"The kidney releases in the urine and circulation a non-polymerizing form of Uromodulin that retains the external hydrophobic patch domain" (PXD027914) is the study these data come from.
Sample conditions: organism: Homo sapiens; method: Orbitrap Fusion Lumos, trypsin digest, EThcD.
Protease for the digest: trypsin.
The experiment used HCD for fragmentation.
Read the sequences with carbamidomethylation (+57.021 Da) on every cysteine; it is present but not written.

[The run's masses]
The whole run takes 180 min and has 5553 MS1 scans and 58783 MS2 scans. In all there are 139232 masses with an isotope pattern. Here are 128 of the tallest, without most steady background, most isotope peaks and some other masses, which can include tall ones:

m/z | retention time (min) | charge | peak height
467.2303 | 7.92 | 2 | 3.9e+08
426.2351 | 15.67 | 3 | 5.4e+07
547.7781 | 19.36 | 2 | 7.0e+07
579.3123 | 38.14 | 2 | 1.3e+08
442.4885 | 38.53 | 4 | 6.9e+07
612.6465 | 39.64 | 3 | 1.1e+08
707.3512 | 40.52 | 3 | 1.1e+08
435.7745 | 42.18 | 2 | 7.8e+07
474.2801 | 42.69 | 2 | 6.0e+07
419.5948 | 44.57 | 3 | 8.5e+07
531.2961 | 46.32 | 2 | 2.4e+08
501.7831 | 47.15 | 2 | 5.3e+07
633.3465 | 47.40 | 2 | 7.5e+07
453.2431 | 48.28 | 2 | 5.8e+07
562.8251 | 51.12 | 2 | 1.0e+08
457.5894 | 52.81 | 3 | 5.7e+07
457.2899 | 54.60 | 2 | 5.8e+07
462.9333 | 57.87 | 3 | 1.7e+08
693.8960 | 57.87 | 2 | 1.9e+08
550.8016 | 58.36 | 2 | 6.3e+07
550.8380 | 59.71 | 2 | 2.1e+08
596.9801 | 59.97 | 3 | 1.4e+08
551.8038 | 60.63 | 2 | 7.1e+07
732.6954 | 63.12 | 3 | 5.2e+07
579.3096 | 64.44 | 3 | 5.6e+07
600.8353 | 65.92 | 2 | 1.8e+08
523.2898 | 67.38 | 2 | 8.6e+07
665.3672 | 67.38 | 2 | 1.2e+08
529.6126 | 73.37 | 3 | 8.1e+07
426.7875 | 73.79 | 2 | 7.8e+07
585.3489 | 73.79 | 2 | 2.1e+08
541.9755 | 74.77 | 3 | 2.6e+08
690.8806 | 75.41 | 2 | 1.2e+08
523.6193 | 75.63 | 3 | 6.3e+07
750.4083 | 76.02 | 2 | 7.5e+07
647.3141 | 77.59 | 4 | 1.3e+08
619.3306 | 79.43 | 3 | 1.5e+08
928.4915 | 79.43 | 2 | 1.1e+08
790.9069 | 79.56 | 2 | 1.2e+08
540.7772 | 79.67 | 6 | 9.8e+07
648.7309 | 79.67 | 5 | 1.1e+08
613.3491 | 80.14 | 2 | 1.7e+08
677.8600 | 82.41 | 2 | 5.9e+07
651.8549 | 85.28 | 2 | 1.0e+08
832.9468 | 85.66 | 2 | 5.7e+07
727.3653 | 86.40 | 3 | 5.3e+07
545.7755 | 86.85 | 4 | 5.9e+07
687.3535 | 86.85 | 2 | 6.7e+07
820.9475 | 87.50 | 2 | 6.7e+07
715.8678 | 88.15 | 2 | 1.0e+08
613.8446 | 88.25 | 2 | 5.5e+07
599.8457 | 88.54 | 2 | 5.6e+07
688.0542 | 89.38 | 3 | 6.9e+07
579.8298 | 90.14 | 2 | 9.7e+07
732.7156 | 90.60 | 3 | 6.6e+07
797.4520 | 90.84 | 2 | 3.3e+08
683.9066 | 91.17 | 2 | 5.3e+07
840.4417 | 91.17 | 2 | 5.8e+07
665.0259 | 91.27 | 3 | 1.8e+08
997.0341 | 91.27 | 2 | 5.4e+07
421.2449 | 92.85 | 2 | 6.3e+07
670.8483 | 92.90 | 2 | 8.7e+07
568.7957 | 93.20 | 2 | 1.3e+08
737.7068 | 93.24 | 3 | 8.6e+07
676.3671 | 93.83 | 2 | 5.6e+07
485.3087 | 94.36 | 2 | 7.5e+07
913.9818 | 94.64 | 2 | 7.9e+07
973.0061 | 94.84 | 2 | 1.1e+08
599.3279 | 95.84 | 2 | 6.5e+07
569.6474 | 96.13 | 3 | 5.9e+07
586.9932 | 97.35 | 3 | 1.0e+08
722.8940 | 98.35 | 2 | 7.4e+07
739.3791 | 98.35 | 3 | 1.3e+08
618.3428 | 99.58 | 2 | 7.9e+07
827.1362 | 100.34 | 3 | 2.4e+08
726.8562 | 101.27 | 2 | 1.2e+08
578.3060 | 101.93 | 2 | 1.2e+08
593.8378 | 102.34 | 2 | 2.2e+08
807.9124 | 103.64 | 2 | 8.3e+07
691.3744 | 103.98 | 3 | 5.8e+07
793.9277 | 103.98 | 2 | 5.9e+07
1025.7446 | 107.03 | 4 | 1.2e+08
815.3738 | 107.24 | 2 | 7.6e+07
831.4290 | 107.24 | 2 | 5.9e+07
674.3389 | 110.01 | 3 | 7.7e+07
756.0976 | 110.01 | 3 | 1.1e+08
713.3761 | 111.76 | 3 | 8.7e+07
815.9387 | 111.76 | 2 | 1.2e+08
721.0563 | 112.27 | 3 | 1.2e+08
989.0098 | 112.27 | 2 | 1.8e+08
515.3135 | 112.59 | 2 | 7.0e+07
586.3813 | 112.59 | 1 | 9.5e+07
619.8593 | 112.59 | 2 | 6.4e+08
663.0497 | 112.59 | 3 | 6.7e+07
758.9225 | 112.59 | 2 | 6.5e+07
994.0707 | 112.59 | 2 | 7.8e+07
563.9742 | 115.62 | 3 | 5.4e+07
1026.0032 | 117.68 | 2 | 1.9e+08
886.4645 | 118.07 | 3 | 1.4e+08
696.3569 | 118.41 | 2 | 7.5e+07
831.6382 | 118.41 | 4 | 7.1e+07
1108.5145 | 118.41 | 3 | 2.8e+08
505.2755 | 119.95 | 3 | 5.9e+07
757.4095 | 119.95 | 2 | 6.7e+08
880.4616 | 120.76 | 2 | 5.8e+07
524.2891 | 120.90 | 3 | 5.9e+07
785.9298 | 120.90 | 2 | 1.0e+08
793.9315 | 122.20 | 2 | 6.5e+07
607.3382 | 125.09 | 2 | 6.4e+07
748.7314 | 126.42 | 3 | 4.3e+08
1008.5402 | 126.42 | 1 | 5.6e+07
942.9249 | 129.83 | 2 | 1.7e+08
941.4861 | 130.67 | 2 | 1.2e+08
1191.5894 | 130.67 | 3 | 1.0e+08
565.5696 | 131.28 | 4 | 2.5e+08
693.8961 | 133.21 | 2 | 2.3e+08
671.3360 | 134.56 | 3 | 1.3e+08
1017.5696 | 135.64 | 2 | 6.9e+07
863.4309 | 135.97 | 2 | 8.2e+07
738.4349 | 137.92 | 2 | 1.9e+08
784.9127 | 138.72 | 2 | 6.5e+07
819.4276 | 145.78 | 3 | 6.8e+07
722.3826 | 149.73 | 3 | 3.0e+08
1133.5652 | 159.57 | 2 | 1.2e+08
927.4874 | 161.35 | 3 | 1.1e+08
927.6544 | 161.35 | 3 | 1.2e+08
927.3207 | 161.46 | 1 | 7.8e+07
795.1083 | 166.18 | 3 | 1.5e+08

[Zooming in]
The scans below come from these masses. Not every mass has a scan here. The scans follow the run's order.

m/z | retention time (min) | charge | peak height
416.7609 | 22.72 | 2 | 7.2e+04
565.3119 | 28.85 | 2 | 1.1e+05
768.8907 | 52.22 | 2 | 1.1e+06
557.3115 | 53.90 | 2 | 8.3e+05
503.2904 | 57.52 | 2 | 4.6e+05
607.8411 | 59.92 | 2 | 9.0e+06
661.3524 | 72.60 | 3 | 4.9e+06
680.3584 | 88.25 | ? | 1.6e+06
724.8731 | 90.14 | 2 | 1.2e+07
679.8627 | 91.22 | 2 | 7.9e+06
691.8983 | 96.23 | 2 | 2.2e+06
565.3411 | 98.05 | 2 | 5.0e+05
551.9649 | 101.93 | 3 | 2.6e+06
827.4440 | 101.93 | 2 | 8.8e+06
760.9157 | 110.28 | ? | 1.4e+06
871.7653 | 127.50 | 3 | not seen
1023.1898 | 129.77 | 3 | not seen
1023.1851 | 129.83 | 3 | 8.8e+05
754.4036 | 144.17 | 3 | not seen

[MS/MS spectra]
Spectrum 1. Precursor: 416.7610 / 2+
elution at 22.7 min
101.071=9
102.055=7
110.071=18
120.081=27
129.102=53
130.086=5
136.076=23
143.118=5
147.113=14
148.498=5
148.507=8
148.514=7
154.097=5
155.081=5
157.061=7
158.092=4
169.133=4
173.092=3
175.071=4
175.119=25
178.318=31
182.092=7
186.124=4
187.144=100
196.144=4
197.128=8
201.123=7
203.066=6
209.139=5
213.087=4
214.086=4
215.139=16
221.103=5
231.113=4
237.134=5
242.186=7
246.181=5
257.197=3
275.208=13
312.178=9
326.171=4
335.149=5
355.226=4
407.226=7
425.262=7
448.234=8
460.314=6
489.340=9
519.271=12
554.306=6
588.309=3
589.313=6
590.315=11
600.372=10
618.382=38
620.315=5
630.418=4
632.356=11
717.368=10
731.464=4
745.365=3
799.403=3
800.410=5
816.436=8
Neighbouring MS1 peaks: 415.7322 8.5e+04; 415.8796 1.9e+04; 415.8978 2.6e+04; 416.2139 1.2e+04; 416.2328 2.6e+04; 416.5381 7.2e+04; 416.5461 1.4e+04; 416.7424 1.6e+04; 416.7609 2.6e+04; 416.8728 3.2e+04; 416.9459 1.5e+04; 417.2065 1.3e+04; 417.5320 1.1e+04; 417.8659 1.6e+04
Rank 1: TIETIKK [secure]
Marked peaks:
101.071=9 ?
102.055=7 immonium E
110.071=18 ?
120.081=27 ?
129.102=53 y1-H2O
130.086=5 y1-NH3
136.076=23 ?
143.118=5 ?
147.113=14 y1
148.498=5 ?
148.507=8 ?
148.514=7 ?
154.097=5 ?
155.081=5 ?
157.061=7 ?
158.092=4 ?
169.133=4 ?
173.092=3 ?
175.071=4 ?
175.119=25 ?
178.318=31 ?
182.092=7 ?
186.124=4 ?
187.144=100 a2
196.144=4 ?
197.128=8 b2-H2O
201.123=7 ?
203.066=6 ?
209.139=5 ?
213.087=4 ?
214.086=4 ?
215.139=16 b2
221.103=5 ?
231.113=4 ?
237.134=5 ?
242.186=7 ?
246.181=5 ?
257.197=3 y2-H2O
275.208=13 y2
312.178=9 ?
326.171=4 b3-H2O
335.149=5 ?
355.226=4 ?
407.226=7 ?
425.262=7 ?
448.234=8 ?
460.314=6 ?
489.340=9 y4
519.271=12 ?
554.306=6 ?
588.309=3 ?
589.313=6 ?
590.315=11 ?
600.372=10 y5-H2O
618.382=38 y5
620.315=5 ?
630.418=4 ?
632.356=11 ?
717.368=10 ?
731.464=4 y6
745.365=3 ?
799.403=3 ?
800.410=5 ?
816.436=8 ?

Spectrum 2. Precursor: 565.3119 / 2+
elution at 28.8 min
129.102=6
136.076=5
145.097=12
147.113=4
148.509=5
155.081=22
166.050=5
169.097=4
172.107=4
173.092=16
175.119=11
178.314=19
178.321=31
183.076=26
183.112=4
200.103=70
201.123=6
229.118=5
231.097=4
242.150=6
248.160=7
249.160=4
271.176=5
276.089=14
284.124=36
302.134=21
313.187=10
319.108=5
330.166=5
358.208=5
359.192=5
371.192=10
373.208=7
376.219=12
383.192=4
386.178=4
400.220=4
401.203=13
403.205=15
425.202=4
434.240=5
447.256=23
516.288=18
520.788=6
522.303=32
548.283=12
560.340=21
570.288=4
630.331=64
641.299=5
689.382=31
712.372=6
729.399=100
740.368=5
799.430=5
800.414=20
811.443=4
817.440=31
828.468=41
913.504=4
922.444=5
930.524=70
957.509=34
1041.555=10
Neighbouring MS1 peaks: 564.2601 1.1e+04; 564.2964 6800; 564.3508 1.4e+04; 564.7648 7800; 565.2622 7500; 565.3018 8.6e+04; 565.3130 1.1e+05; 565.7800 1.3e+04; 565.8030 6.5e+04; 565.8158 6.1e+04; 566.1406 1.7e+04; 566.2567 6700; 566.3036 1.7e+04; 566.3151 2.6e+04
Rank 1: no peptide assigned

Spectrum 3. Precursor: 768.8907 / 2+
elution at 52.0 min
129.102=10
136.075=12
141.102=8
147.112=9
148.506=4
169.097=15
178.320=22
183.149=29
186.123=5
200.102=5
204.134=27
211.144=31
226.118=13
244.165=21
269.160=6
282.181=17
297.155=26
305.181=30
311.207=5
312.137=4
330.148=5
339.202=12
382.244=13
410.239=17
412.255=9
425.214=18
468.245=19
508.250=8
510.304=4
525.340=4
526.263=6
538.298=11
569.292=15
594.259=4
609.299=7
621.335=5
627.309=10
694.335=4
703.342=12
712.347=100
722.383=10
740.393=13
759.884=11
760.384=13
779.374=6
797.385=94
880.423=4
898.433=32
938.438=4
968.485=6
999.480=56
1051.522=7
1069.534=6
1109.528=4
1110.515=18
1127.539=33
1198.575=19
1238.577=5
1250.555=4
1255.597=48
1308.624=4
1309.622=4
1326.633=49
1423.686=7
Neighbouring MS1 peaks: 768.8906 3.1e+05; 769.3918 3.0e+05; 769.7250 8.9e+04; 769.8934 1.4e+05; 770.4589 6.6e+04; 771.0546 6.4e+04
Rank 1: LPAGAQTTPMTYTGK [secure]
Marked peaks:
129.102=10 y1-H2O
136.075=12 immonium Y
141.102=8 int. PA-CO
147.112=9 y1
148.506=4 ?
169.097=15 int. PA
178.320=22 ?
183.149=29 a2
186.123=5 y2-H2O
200.102=5 int. AQ
204.134=27 y2
211.144=31 b2
226.118=13 int. PAG
244.165=21 ?
269.160=6 ?
282.181=17 b3
297.155=26 int. PAGA
305.181=30 y3
311.207=5 a4
312.137=4 int. TPM-H2O
330.148=5 int. TPM
339.202=12 b4
382.244=13 a5
410.239=17 b5
412.255=9 ?
425.214=18 int. PAGAQ
468.245=19 y4
508.250=8 ?
510.304=4 a6
525.340=4 ?
526.263=6 int. PAGAQT
538.298=11 b6
569.292=15 y5
594.259=4 int. PMTYT
609.299=7 ?
621.335=5 b7-H2O
627.309=10 ?
694.335=4 ?
703.342=12 y14-H2O^2
712.347=100 y14^2
722.383=10 b8-H2O
740.393=13 b8
759.884=11 precursor-H2O^2
760.384=13 precursor-H2O^2+i
779.374=6 y7-H2O
797.385=94 y7
880.423=4 y8-H2O
898.433=32 y8
938.438=4 ?
968.485=6 b10
999.480=56 y9
1051.522=7 b11-H2O
1069.534=6 b11
1109.528=4 y10-H2O
1110.515=18 y10-NH3
1127.539=33 y10
1198.575=19 y11
1238.577=5 y12-NH3
1250.555=4 ?
1255.597=48 y12
1308.624=4 y13-H2O
1309.622=4 y13-H2O+i
1326.633=49 y13
1423.686=7 y14

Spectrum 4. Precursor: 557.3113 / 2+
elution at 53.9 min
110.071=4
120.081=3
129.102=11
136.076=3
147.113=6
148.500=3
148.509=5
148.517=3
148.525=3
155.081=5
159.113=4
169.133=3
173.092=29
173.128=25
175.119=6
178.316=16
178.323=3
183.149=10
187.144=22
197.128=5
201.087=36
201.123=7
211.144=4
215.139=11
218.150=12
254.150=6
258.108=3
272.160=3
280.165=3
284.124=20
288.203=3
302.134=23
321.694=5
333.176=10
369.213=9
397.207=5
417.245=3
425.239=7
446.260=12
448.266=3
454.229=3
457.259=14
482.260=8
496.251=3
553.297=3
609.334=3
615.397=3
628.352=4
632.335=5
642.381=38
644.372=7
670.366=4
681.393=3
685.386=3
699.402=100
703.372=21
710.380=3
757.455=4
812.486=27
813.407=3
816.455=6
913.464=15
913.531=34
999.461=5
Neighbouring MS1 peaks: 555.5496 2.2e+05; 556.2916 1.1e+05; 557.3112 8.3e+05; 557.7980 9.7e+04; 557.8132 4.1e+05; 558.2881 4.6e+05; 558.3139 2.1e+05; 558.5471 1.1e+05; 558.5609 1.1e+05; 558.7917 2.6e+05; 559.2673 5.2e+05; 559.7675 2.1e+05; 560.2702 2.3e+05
Rank 1: AETLGPVLDAK [secure]
Marked peaks:
110.071=4 ?
120.081=3 ?
129.102=11 y1-H2O
136.076=3 ?
147.113=6 y1
148.500=3 ?
148.509=5 ?
148.517=3 ?
148.525=3 ?
155.081=5 int. GP
159.113=4 ?
169.133=3 int. PV-CO
173.092=29 a2
173.128=25 ?
175.119=6 ?
178.316=16 ?
178.323=3 ?
183.149=10 ?
187.144=22 int. TL-CO
197.128=5 int. PV
201.087=36 b2
201.123=7 y2-NH3
211.144=4 ?
215.139=11 int. TL
218.150=12 y2
254.150=6 int. GPV
258.108=3 ?
272.160=3 int. TLG
280.165=3 ?
284.124=20 b3-H2O
288.203=3 ?
302.134=23 b3
321.694=5 y6^2
333.176=10 y3
369.213=9 int. TLGP
397.207=5 b4-H2O
417.245=3 ?
425.239=7 int. PVLD
446.260=12 y4
448.266=3 y9-H2O^2
454.229=3 b5-H2O
457.259=14 ?
482.260=8 ?
496.251=3 ?
553.297=3 ?
609.334=3 ?
615.397=3 ?
628.352=4 ?
632.335=5 ?
642.381=38 y6
644.372=7 ?
670.366=4 ?
681.393=3 y7-H2O
685.386=3 ?
699.402=100 y7
703.372=21 ?
710.380=3 ?
757.455=4 ?
812.486=27 y8
813.407=3 ?
816.455=6 ?
913.464=15 ?
913.531=34 y9
999.461=5 ?

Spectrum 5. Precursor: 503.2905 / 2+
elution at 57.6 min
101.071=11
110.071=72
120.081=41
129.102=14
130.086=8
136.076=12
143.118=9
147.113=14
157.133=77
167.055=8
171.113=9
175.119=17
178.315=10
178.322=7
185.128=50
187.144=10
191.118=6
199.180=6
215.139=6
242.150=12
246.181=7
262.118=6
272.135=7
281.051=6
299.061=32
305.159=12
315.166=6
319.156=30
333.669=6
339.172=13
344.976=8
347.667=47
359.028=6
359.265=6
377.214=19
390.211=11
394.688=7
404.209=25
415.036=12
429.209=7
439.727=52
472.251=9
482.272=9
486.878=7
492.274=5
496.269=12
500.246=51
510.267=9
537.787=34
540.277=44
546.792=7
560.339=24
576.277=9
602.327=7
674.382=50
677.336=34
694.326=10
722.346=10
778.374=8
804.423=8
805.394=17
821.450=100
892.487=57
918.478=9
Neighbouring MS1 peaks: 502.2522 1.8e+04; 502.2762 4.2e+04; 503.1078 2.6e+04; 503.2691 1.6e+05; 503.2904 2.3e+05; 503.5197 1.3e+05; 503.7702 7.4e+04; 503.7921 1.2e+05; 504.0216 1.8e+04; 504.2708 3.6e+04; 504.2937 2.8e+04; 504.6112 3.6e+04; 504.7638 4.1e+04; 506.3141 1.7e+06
Rank 1: LAFNSNLVK [secure]
Marked peaks:
101.071=11 ?
110.071=72 ?
120.081=41 immonium F
129.102=14 y1-H2O
130.086=8 y1-NH3
136.076=12 ?
143.118=9 ?
147.113=14 y1
157.133=77 a2
167.055=8 ?
171.113=9 ?
175.119=17 ?
178.315=10 ?
178.322=7 ?
185.128=50 b2
187.144=10 ?
191.118=6 ?
199.180=6 ?
215.139=6 ?
242.150=12 ?
246.181=7 y2
262.118=6 ?
272.135=7 ?
281.051=6 ?
299.061=32 ?
305.159=12 ?
315.166=6 int. SNL
319.156=30 ?
333.669=6 ?
339.172=13 ?
344.976=8 ?
347.667=47 ?
359.028=6 ?
359.265=6 y3
377.214=19 ?
390.211=11 ?
394.688=7 ?
404.209=25 ?
415.036=12 ?
429.209=7 b4-NH3
439.727=52 ?
472.251=9 ?
482.272=9 ?
486.878=7 ?
492.274=5 ?
496.269=12 ?
500.246=51 ?
510.267=9 ?
537.787=34 ?
540.277=44 ?
546.792=7 ?
560.339=24 y5
576.277=9 ?
602.327=7 ?
674.382=50 y6
677.336=34 ?
694.326=10 ?
722.346=10 ?
778.374=8 ?
804.423=8 y7-NH3
805.394=17 ?
821.450=100 y7
892.487=57 y8
918.478=9 ?
Probably co-isolated: RDVEHGLAITLQHYTTR/4 at m/z 503.27, with y1 175.119, b2 272.135, y3 377.214, b4 500.246, y4 540.277, y5 677.336, b6 694.326, y6 805.394, y7 918.478

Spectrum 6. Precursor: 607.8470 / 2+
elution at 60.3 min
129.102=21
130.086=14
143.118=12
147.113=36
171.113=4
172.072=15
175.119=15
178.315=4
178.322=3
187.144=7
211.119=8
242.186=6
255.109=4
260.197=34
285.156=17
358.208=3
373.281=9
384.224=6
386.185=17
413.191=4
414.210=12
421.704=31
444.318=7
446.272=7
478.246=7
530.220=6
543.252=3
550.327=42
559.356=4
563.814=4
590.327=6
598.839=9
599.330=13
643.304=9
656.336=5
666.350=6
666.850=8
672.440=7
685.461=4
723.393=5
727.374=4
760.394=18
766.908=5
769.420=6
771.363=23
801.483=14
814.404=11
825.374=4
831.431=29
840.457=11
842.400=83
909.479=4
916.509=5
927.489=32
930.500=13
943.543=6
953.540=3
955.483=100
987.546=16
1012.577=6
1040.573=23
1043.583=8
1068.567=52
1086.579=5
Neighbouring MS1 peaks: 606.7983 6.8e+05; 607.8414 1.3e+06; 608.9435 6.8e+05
Rank 1: ARADELIASLR [secure]
Marked peaks:
129.102=21 ?
130.086=14 ?
143.118=12 ?
147.113=36 ?
171.113=4 ?
172.072=15 ?
175.119=15 y1
178.315=4 ?
178.322=3 ?
187.144=7 ?
211.119=8 b2-NH3
242.186=6 ?
255.109=4 ?
260.197=34 ?
285.156=17 ?
358.208=3 y3-NH3
373.281=9 ?
384.224=6 ?
386.185=17 ?
413.191=4 ?
414.210=12 b4
421.704=31 ?
444.318=7 ?
446.272=7 y4
478.246=7 ?
530.220=6 ?
543.252=3 b5
550.327=42 ?
559.356=4 y5
563.814=4 y10-NH3^2
590.327=6 ?
598.839=9 precursor-H2O^2
599.330=13 precursor-NH3^2
643.304=9 ?
656.336=5 b6
666.350=6 ?
666.850=8 ?
672.440=7 y6
685.461=4 ?
723.393=5 ?
727.374=4 ?
760.394=18 ?
766.908=5 ?
769.420=6 b7
771.363=23 ?
801.483=14 y7
814.404=11 ?
825.374=4 ?
831.431=29 ?
840.457=11 b8
842.400=83 ?
909.479=4 b9-H2O
916.509=5 y8
927.489=32 b9
930.500=13 ?
943.543=6 ?
953.540=3 ?
955.483=100 ?
987.546=16 y9
1012.577=6 a10
1040.573=23 b10
1043.583=8 ?
1068.567=52 ?
1086.579=5 ?
Probably co-isolated: DREELQALLK/2 at m/z 607.84, with y1 147.113, y2 260.197, y3 373.281, y4 444.318, b4 530.220, b5 643.304, y6 685.461, b6 771.363, b7 842.400, y8 943.543, b8 955.483, b9 1068.567

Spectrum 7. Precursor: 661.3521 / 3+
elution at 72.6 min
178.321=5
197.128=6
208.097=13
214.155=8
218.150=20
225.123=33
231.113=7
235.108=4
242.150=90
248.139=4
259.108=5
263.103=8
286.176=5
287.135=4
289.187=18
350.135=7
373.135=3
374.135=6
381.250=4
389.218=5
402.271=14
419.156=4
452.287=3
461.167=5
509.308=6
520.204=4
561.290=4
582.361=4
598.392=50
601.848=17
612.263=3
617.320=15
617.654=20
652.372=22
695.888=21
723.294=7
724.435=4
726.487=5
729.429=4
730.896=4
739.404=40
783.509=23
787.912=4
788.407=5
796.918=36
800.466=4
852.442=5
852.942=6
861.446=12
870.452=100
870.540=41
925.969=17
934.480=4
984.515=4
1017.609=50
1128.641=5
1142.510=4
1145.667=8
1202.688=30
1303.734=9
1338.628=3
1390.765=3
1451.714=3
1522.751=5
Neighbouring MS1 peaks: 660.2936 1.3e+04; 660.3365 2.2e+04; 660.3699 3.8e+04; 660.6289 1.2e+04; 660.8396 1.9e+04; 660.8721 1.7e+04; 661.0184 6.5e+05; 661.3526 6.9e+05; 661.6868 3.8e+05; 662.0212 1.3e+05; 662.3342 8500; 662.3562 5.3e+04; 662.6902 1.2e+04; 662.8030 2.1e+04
Rank 1: LQFDSSTGQFSGKPVLAAK as its M+1 isotope [secure]
Marked peaks:
178.321=5 ?
197.128=6 int. PV
208.097=13 ?
214.155=8 a2
218.150=20 y2
225.123=33 b2-NH3
231.113=7 ?
235.108=4 int. FS
242.150=90 b2
248.139=4 ?
259.108=5 ?
263.103=8 int. FD
286.176=5 ?
287.135=4 int. TGQ
289.187=18 y3
350.135=7 int. FDS
373.135=3 ?
374.135=6 ?
381.250=4 int. PVLA
389.218=5 b3
402.271=14 y4
419.156=4 ?
452.287=3 int. PVLAA
461.167=5 ?
509.308=6 y10^2
520.204=4 ?
561.290=4 ?
582.361=4 ?
598.392=50 y6
601.848=17 y12^2
612.263=3 ?
617.320=15 ?
617.654=20 ?
652.372=22 y13^2
695.888=21 y14^2
723.294=7 ?
724.435=4 ?
726.487=5 y7
729.429=4 ?
730.896=4 y15-NH3^2
739.404=40 y15^2
783.509=23 y8
787.912=4 y16-H2O^2
788.407=5 y16-NH3^2
796.918=36 y16^2
800.466=4 ?
852.442=5 ?
852.942=6 ?
861.446=12 y17-H2O^2
870.452=100 y17^2
870.540=41 y9
925.969=17 y18-NH3^2
934.480=4 y18^2
984.515=4 ?
1017.609=50 y10
1128.641=5 y11-NH3
1142.510=4 ?
1145.667=8 y11
1202.688=30 y12
1303.734=9 y13
1338.628=3 ?
1390.765=3 y14
1451.714=3 ?
1522.751=5 ?

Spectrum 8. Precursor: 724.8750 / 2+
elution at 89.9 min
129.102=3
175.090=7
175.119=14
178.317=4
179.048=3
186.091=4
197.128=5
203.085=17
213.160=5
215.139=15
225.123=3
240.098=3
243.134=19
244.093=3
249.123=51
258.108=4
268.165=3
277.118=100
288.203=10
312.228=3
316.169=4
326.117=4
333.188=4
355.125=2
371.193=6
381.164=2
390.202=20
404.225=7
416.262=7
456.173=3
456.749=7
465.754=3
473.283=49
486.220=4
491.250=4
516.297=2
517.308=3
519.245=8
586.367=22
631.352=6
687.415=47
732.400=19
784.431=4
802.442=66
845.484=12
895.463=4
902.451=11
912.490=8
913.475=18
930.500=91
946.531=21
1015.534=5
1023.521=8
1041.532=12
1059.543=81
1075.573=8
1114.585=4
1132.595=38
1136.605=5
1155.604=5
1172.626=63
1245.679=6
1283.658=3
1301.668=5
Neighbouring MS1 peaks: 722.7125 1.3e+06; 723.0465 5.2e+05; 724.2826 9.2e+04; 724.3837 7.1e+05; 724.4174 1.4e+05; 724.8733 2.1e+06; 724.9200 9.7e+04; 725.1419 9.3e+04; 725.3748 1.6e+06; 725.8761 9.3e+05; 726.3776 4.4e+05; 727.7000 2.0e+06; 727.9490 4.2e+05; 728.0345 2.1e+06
Rank 1: FELEQDTLGQIR [secure]
Marked peaks:
129.102=3 ?
175.090=7 ?
175.119=14 y1
178.317=4 ?
179.048=3 ?
186.091=4 ?
197.128=5 int. TL-H2O
203.085=17 ?
213.160=5 ?
215.139=15 int. TL
225.123=3 int. EL-H2O
240.098=3 int. EQ-H2O
243.134=19 int. EL
244.093=3 int. QD
249.123=51 a2
258.108=4 int. EQ
268.165=3 ?
277.118=100 b2
288.203=10 y2
312.228=3 ?
316.169=4 ?
326.117=4 ?
333.188=4 ?
355.125=2 ?
371.193=6 int. LEQ
381.164=2 ?
390.202=20 b3
404.225=7 ?
416.262=7 y3
456.173=3 ?
456.749=7 y8-H2O^2
465.754=3 y8^2
473.283=49 y4
486.220=4 int. LEQD
491.250=4 a4
516.297=2 ?
517.308=3 ?
519.245=8 b4
586.367=22 y5
631.352=6 ?
687.415=47 y6
732.400=19 ?
784.431=4 y7-H2O
802.442=66 y7
845.484=12 ?
895.463=4 ?
902.451=11 ?
912.490=8 y8-H2O
913.475=18 y8-NH3
930.500=91 y8
946.531=21 ?
1015.534=5 ?
1023.521=8 ?
1041.532=12 y9-H2O
1059.543=81 y9
1075.573=8 ?
1114.585=4 ?
1132.595=38 ?
1136.605=5 ?
1155.604=5 y10-NH3
1172.626=63 y10
1245.679=6 ?
1283.658=3 y11-H2O
1301.668=5 y11
Probably co-isolated: MAIGETITNIAASR/2 at m/z 724.38, with b2 203.085, b3 316.169, y3 333.188, y4 404.225, y5 517.308, y6 631.352, y7 732.400, y8 845.484, y9 946.531, y10 1075.573, y11 1132.595, y12 1245.679

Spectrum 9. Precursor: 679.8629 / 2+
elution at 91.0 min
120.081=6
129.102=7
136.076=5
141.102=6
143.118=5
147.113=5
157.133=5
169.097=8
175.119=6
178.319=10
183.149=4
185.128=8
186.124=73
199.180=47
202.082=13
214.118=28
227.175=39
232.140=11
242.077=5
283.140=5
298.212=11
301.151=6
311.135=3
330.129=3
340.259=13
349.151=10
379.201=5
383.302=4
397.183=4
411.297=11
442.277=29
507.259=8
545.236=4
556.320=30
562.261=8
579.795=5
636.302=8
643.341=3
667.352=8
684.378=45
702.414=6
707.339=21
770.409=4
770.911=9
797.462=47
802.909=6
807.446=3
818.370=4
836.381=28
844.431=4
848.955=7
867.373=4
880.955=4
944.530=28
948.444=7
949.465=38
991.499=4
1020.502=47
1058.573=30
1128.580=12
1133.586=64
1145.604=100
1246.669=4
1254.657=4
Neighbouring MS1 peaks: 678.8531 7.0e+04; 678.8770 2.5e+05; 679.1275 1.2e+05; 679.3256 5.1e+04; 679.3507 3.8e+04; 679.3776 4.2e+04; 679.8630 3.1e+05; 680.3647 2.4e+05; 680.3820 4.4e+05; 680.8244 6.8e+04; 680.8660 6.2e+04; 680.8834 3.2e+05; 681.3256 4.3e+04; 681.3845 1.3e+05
Rank 1: NVSNFLQNPLGR [secure]
Marked peaks:
120.081=6 immonium F
129.102=7 ?
136.076=5 ?
141.102=6 ?
143.118=5 ?
147.113=5 ?
157.133=5 ?
169.097=8 ?
175.119=6 y1
178.319=10 ?
183.149=4 ?
185.128=8 ?
186.124=73 a2
199.180=47 ?
202.082=13 int. SN
214.118=28 b2
227.175=39 ?
232.140=11 y2
242.077=5 ?
283.140=5 b3-H2O
298.212=11 ?
301.151=6 b3
311.135=3 ?
330.129=3 ?
340.259=13 ?
349.151=10 int. SNF
379.201=5 ?
383.302=4 ?
397.183=4 b4-H2O
411.297=11 ?
442.277=29 y4
507.259=8 ?
545.236=4 b5-NH3
556.320=30 y5
562.261=8 b5
579.795=5 ?
636.302=8 ?
643.341=3 ?
667.352=8 y6-NH3
684.378=45 y6
702.414=6 ?
707.339=21 ?
770.409=4 ?
770.911=9 ?
797.462=47 y7
802.909=6 ?
807.446=3 ?
818.370=4 ?
836.381=28 ?
844.431=4 ?
848.955=7 ?
867.373=4 ?
880.955=4 ?
944.530=28 y8
948.444=7 ?
949.465=38 ?
991.499=4 ?
1020.502=47 ?
1058.573=30 y9
1128.580=12 y10-NH3
1133.586=64 ?
1145.604=100 y10
1246.669=4 ?
1254.657=4 ?

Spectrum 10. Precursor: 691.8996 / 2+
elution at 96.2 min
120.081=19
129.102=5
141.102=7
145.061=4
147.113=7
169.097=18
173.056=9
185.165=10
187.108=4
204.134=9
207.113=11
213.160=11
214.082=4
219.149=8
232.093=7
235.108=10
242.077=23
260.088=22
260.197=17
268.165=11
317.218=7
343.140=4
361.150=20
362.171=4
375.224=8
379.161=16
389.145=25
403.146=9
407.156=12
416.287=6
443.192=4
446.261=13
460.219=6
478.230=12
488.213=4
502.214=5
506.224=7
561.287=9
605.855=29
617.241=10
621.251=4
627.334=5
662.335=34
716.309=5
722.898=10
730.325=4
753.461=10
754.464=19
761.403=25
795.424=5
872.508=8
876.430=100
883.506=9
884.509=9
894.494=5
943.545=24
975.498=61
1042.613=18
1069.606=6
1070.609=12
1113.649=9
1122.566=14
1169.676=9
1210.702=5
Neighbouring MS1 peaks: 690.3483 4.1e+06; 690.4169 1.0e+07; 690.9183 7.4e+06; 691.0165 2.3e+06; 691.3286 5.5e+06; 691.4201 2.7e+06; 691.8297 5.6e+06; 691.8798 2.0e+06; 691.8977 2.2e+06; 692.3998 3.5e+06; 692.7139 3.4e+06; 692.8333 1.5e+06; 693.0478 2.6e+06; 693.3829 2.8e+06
Rank 1: ATPAVADDLIVIGK [secure]
Marked peaks:
120.081=19 ?
129.102=5 y1-H2O
141.102=7 ?
145.061=4 ?
147.113=7 y1
169.097=18 ?
173.056=9 ?
185.165=10 ?
187.108=4 y2-NH3
204.134=9 y2
207.113=11 ?
213.160=11 ?
214.082=4 ?
219.149=8 ?
232.093=7 ?
235.108=10 ?
242.077=23 ?
260.088=22 ?
260.197=17 ?
268.165=11 ?
317.218=7 y3
343.140=4 ?
361.150=20 ?
362.171=4 ?
375.224=8 ?
379.161=16 ?
389.145=25 ?
403.146=9 ?
407.156=12 ?
416.287=6 y4
443.192=4 ?
446.261=13 ?
460.219=6 ?
478.230=12 ?
488.213=4 ?
502.214=5 ?
506.224=7 ?
561.287=9 ?
605.855=29 y12^2
617.241=10 ?
621.251=4 ?
627.334=5 ?
662.335=34 ?
716.309=5 ?
722.898=10 ?
730.325=4 ?
753.461=10 ?
754.464=19 ?
761.403=25 ?
795.424=5 ?
872.508=8 y8
876.430=100 ?
883.506=9 ?
884.509=9 ?
894.494=5 ?
943.545=24 y9
975.498=61 ?
1042.613=18 y10
1069.606=6 ?
1070.609=12 ?
1113.649=9 y11
1122.566=14 ?
1169.676=9 ?
1210.702=5 y12

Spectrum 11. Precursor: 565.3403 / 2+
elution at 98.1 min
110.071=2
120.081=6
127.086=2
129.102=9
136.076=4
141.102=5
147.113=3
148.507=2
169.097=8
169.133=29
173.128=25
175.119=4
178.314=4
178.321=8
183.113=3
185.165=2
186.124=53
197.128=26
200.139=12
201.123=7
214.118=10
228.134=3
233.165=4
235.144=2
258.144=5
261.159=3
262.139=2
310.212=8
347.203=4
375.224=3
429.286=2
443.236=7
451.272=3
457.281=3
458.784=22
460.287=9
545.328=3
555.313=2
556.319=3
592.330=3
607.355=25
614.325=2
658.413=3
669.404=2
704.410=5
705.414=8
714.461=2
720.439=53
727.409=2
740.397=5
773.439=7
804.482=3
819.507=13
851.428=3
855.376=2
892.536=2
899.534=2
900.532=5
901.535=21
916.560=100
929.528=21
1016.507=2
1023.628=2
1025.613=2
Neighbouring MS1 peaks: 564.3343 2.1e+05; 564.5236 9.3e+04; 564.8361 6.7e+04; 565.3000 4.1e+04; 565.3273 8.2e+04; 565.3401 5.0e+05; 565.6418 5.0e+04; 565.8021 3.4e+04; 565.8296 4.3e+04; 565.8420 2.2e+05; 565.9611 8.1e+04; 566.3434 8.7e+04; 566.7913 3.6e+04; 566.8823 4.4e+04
Rank 1: NVPVLFLTAR [secure]
Marked peaks:
110.071=2 ?
120.081=6 immonium F
127.086=2 ?
129.102=9 ?
136.076=4 ?
141.102=5 ?
147.113=3 ?
148.507=2 ?
169.097=8 ?
169.133=29 int. VP-CO
173.128=25 ?
175.119=4 y1
178.314=4 ?
178.321=8 ?
183.113=3 ?
185.165=2 ?
186.124=53 a2
197.128=26 int. VP
200.139=12 ?
201.123=7 ?
214.118=10 b2
228.134=3 ?
233.165=4 int. LF-CO
235.144=2 ?
258.144=5 ?
261.159=3 int. LF
262.139=2 ?
310.212=8 int. PVL
347.203=4 y3
375.224=3 ?
429.286=2 ?
443.236=7 ?
451.272=3 ?
457.281=3 int. PVLF
458.784=22 y8^2
460.287=9 y4
545.328=3 ?
555.313=2 ?
556.319=3 ?
592.330=3 ?
607.355=25 y5
614.325=2 ?
658.413=3 ?
669.404=2 ?
704.410=5 ?
705.414=8 ?
714.461=2 ?
720.439=53 y6
727.409=2 ?
740.397=5 ?
773.439=7 ?
804.482=3 ?
819.507=13 y7
851.428=3 ?
855.376=2 ?
892.536=2 ?
899.534=2 y8-NH3
900.532=5 ?
901.535=21 ?
916.560=100 y8
929.528=21 ?
1016.507=2 ?
1023.628=2 ?
1025.613=2 ?
Probably co-isolated: SLGVDLGIIDK/2 at m/z 565.33, with y1 147.113, b2 201.123, b3 258.144, y2 262.139, y3 375.224, y5 545.328, y6 658.413, y7 773.439, y9 929.528

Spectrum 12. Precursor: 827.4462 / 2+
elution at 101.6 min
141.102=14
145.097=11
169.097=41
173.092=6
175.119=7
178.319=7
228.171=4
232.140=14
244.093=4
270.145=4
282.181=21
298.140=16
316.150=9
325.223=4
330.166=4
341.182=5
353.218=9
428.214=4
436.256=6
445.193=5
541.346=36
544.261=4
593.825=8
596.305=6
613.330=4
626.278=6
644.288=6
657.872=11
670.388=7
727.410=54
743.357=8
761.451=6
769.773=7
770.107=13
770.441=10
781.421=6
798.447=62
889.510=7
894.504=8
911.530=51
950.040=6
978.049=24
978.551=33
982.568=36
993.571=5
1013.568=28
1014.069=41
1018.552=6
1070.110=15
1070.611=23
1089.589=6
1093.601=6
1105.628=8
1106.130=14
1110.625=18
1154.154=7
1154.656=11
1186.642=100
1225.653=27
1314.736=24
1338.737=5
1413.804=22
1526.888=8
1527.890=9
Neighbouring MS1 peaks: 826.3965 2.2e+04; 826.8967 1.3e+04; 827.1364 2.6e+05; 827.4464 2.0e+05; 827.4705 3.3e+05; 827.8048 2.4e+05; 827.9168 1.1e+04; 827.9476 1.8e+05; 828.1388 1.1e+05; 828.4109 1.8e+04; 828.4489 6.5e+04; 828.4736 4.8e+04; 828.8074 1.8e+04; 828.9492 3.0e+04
Rank 1: VSELDQALAGEPLVGR [secure]
Marked peaks:
141.102=14 ?
145.097=11 ?
169.097=41 b2-H2O
173.092=6 ?
175.119=7 y1
178.319=7 ?
228.171=4 ?
232.140=14 y2
244.093=4 int. DQ
270.145=4 ?
282.181=21 ?
298.140=16 b3-H2O
316.150=9 b3
325.223=4 ?
330.166=4 int. SEL
341.182=5 ?
353.218=9 ?
428.214=4 int. LDQA
436.256=6 ?
445.193=5 int. SELD
541.346=36 y5
544.261=4 b5
593.825=8 ?
596.305=6 ?
613.330=4 y12^2
626.278=6 ?
644.288=6 ?
657.872=11 ?
670.388=7 y6
727.410=54 y7
743.357=8 b7
761.451=6 ?
769.773=7 ?
770.107=13 ?
770.441=10 ?
781.421=6 y8-NH3
798.447=62 y8
889.510=7 ?
894.504=8 y9-NH3
911.530=51 y9
950.040=6 ?
978.049=24 ?
978.551=33 ?
982.568=36 y10
993.571=5 ?
1013.568=28 ?
1014.069=41 ?
1018.552=6 ?
1070.110=15 ?
1070.611=23 ?
1089.589=6 ?
1093.601=6 y11-NH3
1105.628=8 ?
1106.130=14 ?
1110.625=18 y11
1154.154=7 ?
1154.656=11 ?
1186.642=100 ?
1225.653=27 y12
1314.736=24 ?
1338.737=5 y13
1413.804=22 ?
1526.888=8 ?
1527.890=9 ?

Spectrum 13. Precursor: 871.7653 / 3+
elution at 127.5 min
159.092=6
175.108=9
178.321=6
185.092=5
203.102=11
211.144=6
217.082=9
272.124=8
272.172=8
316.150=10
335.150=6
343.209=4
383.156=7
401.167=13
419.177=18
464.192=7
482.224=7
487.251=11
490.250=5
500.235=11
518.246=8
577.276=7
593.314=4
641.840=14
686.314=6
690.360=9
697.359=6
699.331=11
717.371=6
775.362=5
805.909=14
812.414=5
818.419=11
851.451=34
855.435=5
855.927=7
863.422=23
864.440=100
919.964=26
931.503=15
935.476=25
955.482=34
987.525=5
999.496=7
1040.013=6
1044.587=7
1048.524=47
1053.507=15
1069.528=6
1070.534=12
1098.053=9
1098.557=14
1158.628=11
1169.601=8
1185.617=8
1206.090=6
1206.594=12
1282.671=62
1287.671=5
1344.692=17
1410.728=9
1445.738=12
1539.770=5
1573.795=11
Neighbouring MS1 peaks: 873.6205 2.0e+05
Rank 1: TTSEVWALDAEQPHLAFTCLAPR [secure]
Marked peaks:
159.092=6 immonium W
175.108=9 a2
178.321=6 ?
185.092=5 b2-H2O
203.102=11 b2
211.144=6 ?
217.082=9 int. SE
272.124=8 b3-H2O
272.172=8 y2
316.150=10 int. SEV
335.150=6 ?
343.209=4 y3
383.156=7 ?
401.167=13 b4-H2O
419.177=18 b4
464.192=7 ?
482.224=7 ?
487.251=11 ?
490.250=5 a5
500.235=11 b5-H2O
518.246=8 b5
577.276=7 ?
593.314=4 y10^2
641.840=14 y11^2
686.314=6 b6-H2O
690.360=9 ?
697.359=6 y12-NH3^2
699.331=11 ?
717.371=6 y6
775.362=5 b7
805.909=14 y14^2
812.414=5 ?
818.419=11 ?
851.451=34 ?
855.435=5 ?
855.927=7 ?
863.422=23 y15^2
864.440=100 y7
919.964=26 y16^2
931.503=15 ?
935.476=25 y8
955.482=34 y17^2
987.525=5 ?
999.496=7 ?
1040.013=6 y18-NH3^2
1044.587=7 ?
1048.524=47 y18^2
1053.507=15 ?
1069.528=6 ?
1070.534=12 ?
1098.053=9 y19^2
1098.557=14 y19^2+i
1158.628=11 ?
1169.601=8 ?
1185.617=8 y10
1206.090=6 y21^2
1206.594=12 y21^2+i
1282.671=62 y11
1287.671=5 ?
1344.692=17 ?
1410.728=9 y12
1445.738=12 ?
1539.770=5 y13
1573.795=11 ?

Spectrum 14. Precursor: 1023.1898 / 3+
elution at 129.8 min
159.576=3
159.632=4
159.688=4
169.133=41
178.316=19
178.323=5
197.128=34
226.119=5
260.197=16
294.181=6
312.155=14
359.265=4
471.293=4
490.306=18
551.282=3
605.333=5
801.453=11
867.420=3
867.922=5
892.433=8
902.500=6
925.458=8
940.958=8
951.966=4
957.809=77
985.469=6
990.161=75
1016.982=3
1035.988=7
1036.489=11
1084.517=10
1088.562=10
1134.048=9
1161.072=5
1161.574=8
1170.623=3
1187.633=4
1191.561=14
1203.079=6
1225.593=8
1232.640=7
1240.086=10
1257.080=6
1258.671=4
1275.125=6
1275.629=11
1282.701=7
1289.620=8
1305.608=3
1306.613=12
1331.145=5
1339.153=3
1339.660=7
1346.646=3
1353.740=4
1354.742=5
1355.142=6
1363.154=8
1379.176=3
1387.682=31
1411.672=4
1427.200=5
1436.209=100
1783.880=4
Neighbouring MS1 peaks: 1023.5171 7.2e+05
Rank 1: VPPPQVESMYRPNWQAVGETPVDMVIK [secure]
Marked peaks:
159.576=3 ?
159.632=4 ?
159.688=4 ?
169.133=41 a2
178.316=19 ?
178.323=5 ?
197.128=34 b2
226.119=5 int. PQ
260.197=16 y2
294.181=6 b3
312.155=14 int. PVD
359.265=4 y3
471.293=4 ?
490.306=18 y4
551.282=3 int. PPQVE
605.333=5 y5
801.453=11 y7
867.420=3 ?
867.922=5 ?
892.433=8 ?
902.500=6 y8
925.458=8 y24^3
940.958=8 b16^2
951.966=4 ?
957.809=77 y25^3
985.469=6 ?
990.161=75 y26^3
1016.982=3 ?
1035.988=7 ?
1036.489=11 ?
1084.517=10 ?
1088.562=10 y10
1134.048=9 b20^2
1161.072=5 y20^2
1161.574=8 y20^2+i
1170.623=3 ?
1187.633=4 y11
1191.561=14 ?
1203.079=6 ?
1225.593=8 y21^2
1232.640=7 ?
1240.086=10 ?
1257.080=6 ?
1258.671=4 y12
1275.125=6 y22^2
1275.629=11 y22^2+i
1282.701=7 ?
1289.620=8 b23^2
1305.608=3 ?
1306.613=12 ?
1331.145=5 ?
1339.153=3 y23^2
1339.660=7 y23^2+i
1346.646=3 ?
1353.740=4 ?
1354.742=5 ?
1355.142=6 b24^2
1363.154=8 ?
1379.176=3 y24-NH3^2
1387.682=31 y24^2
1411.672=4 ?
1427.200=5 y25-H2O^2
1436.209=100 y25^2
1783.880=4 ?

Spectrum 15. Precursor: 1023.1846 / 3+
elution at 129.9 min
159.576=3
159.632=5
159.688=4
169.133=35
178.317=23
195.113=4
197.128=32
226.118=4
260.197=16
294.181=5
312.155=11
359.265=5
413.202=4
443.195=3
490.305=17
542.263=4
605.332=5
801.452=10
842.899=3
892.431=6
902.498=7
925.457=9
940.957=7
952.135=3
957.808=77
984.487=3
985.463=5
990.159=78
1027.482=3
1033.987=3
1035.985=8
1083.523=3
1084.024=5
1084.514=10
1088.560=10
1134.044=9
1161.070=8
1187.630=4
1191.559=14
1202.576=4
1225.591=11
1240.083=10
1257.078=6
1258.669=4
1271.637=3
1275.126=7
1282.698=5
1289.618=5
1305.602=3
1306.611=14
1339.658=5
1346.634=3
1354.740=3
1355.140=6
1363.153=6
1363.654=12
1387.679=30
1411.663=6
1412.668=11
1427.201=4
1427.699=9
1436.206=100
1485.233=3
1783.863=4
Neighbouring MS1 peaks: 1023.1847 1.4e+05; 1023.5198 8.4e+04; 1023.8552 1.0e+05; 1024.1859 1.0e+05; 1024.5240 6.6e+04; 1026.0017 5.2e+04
Same precursor as scan 14 and at about the same time. The peaks in common include that scan's y20^2, y21^2, y22^2, y24^2, y24^3, y25^2, y25^3 and y26^3.
Rank 1: VPPPQVESMYRPNWQAVGETPVDMVIK [secure]
Marked peaks:
159.576=3 ?
159.632=5 ?
159.688=4 ?
169.133=35 a2
178.317=23 ?
195.113=4 int. PP
197.128=32 b2
226.118=4 int. PQ
260.197=16 y2
294.181=5 b3
312.155=11 int. PVD
359.265=5 y3
413.202=4 int. TPVD
443.195=3 int. PVDM
490.305=17 y4
542.263=4 int. PVDMV
605.332=5 y5
801.452=10 y7
842.899=3 ?
892.431=6 ?
902.498=7 y8
925.457=9 y24^3
940.957=7 b16^2
952.135=3 ?
957.808=77 y25^3
984.487=3 ?
985.463=5 ?
990.159=78 y26^3
1027.482=3 ?
1033.987=3 ?
1035.985=8 ?
1083.523=3 b19^2
1084.024=5 b19^2+i
1084.514=10 ?
1088.560=10 y10
1134.044=9 b20^2
1161.070=8 y20^2
1187.630=4 y11
1191.559=14 ?
1202.576=4 ?
1225.591=11 y21^2
1240.083=10 ?
1257.078=6 ?
1258.669=4 y12
1271.637=3 ?
1275.126=7 y22^2
1282.698=5 ?
1289.618=5 b23^2
1305.602=3 ?
1306.611=14 ?
1339.658=5 ?
1346.634=3 b24-NH3^2
1354.740=3 ?
1355.140=6 b24^2
1363.153=6 ?
1363.654=12 ?
1387.679=30 y24^2
1411.663=6 ?
1412.668=11 ?
1427.201=4 y25-H2O^2
1427.699=9 y25-NH3^2
1436.206=100 y25^2
1485.233=3 ?
1783.863=4 ?

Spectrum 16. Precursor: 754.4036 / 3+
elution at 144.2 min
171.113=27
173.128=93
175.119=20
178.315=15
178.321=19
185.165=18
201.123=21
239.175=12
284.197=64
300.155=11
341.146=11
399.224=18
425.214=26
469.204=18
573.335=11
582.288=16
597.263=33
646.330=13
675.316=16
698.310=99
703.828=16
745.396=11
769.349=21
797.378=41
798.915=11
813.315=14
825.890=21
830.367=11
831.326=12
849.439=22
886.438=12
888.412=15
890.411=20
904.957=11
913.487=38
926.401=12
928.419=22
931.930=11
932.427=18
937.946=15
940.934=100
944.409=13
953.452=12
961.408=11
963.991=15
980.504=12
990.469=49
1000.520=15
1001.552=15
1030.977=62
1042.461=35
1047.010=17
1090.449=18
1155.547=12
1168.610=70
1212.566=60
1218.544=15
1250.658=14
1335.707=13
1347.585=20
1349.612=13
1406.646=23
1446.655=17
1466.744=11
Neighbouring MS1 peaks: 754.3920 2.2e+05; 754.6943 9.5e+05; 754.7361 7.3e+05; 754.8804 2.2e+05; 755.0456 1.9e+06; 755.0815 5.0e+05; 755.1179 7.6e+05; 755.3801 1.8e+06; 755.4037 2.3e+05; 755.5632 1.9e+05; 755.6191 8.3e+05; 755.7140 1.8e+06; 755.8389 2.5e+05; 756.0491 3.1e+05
Rank 1: VLDALPGADQIPASPAVGIWDR [probable]
Marked peaks:
171.113=27 ?
173.128=93 ?
175.119=20 y1
178.315=15 ?
178.321=19 ?
185.165=18 a2
201.123=21 ?
239.175=12 ?
284.197=64 ?
300.155=11 ?
341.146=11 ?
399.224=18 b4
425.214=26 ?
469.204=18 ?
573.335=11 ?
582.288=16 ?
597.263=33 ?
646.330=13 y5
675.316=16 ?
698.310=99 ?
703.828=16 ?
745.396=11 y6
769.349=21 ?
797.378=41 ?
798.915=11 ?
813.315=14 ?
825.890=21 ?
830.367=11 ?
831.326=12 ?
849.439=22 ?
886.438=12 ?
888.412=15 ?
890.411=20 ?
904.957=11 ?
913.487=38 y8
926.401=12 ?
928.419=22 ?
931.930=11 ?
932.427=18 ?
937.946=15 ?
940.934=100 ?
944.409=13 ?
953.452=12 ?
961.408=11 ?
963.991=15 ?
980.504=12 b10
990.469=49 ?
1000.520=15 y9
1001.552=15 ?
1030.977=62 ?
1042.461=35 ?
1047.010=17 ?
1090.449=18 ?
1155.547=12 ?
1168.610=70 y11
1212.566=60 ?
1218.544=15 ?
1250.658=14 ?
1335.707=13 ?
1347.585=20 ?
1349.612=13 ?
1406.646=23 ?
1446.655=17 ?
1466.744=11 ?
Probably co-isolated: GLLVTELMGHGLNMVTGDYSR/3 at m/z 755.05, with b2 171.113, b3 284.197, y3 425.214, y5 597.263, y6 698.310, y7 797.378, y8 928.419, y9 1042.461, y10 1155.547, y11 1212.566, b13 1335.707, y13 1406.646, b14 1466.744

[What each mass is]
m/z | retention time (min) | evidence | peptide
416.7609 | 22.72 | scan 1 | TIETIKK
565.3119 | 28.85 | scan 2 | unlabelled
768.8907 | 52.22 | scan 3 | LPAGAQTTPMTYTGK
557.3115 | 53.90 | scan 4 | AETLGPVLDAK
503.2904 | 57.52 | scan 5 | LAFNSNLVK
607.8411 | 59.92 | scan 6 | ARADELIASLR
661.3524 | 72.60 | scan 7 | LQFDSSTGQFSGKPVLAAK as its M+1 isotope
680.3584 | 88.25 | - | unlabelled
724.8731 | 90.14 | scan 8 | FELEQDTLGQIR
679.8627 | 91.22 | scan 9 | NVSNFLQNPLGR
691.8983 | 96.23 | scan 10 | ATPAVADDLIVIGK
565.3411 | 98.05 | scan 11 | NVPVLFLTAR
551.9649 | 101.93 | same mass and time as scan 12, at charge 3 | VSELDQALAGEPLVGR
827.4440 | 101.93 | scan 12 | VSELDQALAGEPLVGR
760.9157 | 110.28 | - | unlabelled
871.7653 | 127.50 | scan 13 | TTSEVWALDAEQPHLAFTCLAPR
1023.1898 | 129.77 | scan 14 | VPPPQVESMYRPNWQAVGETPVDMVIK
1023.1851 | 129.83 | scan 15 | VPPPQVESMYRPNWQAVGETPVDMVIK
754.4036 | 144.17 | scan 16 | VLDALPGADQIPASPAVGIWDR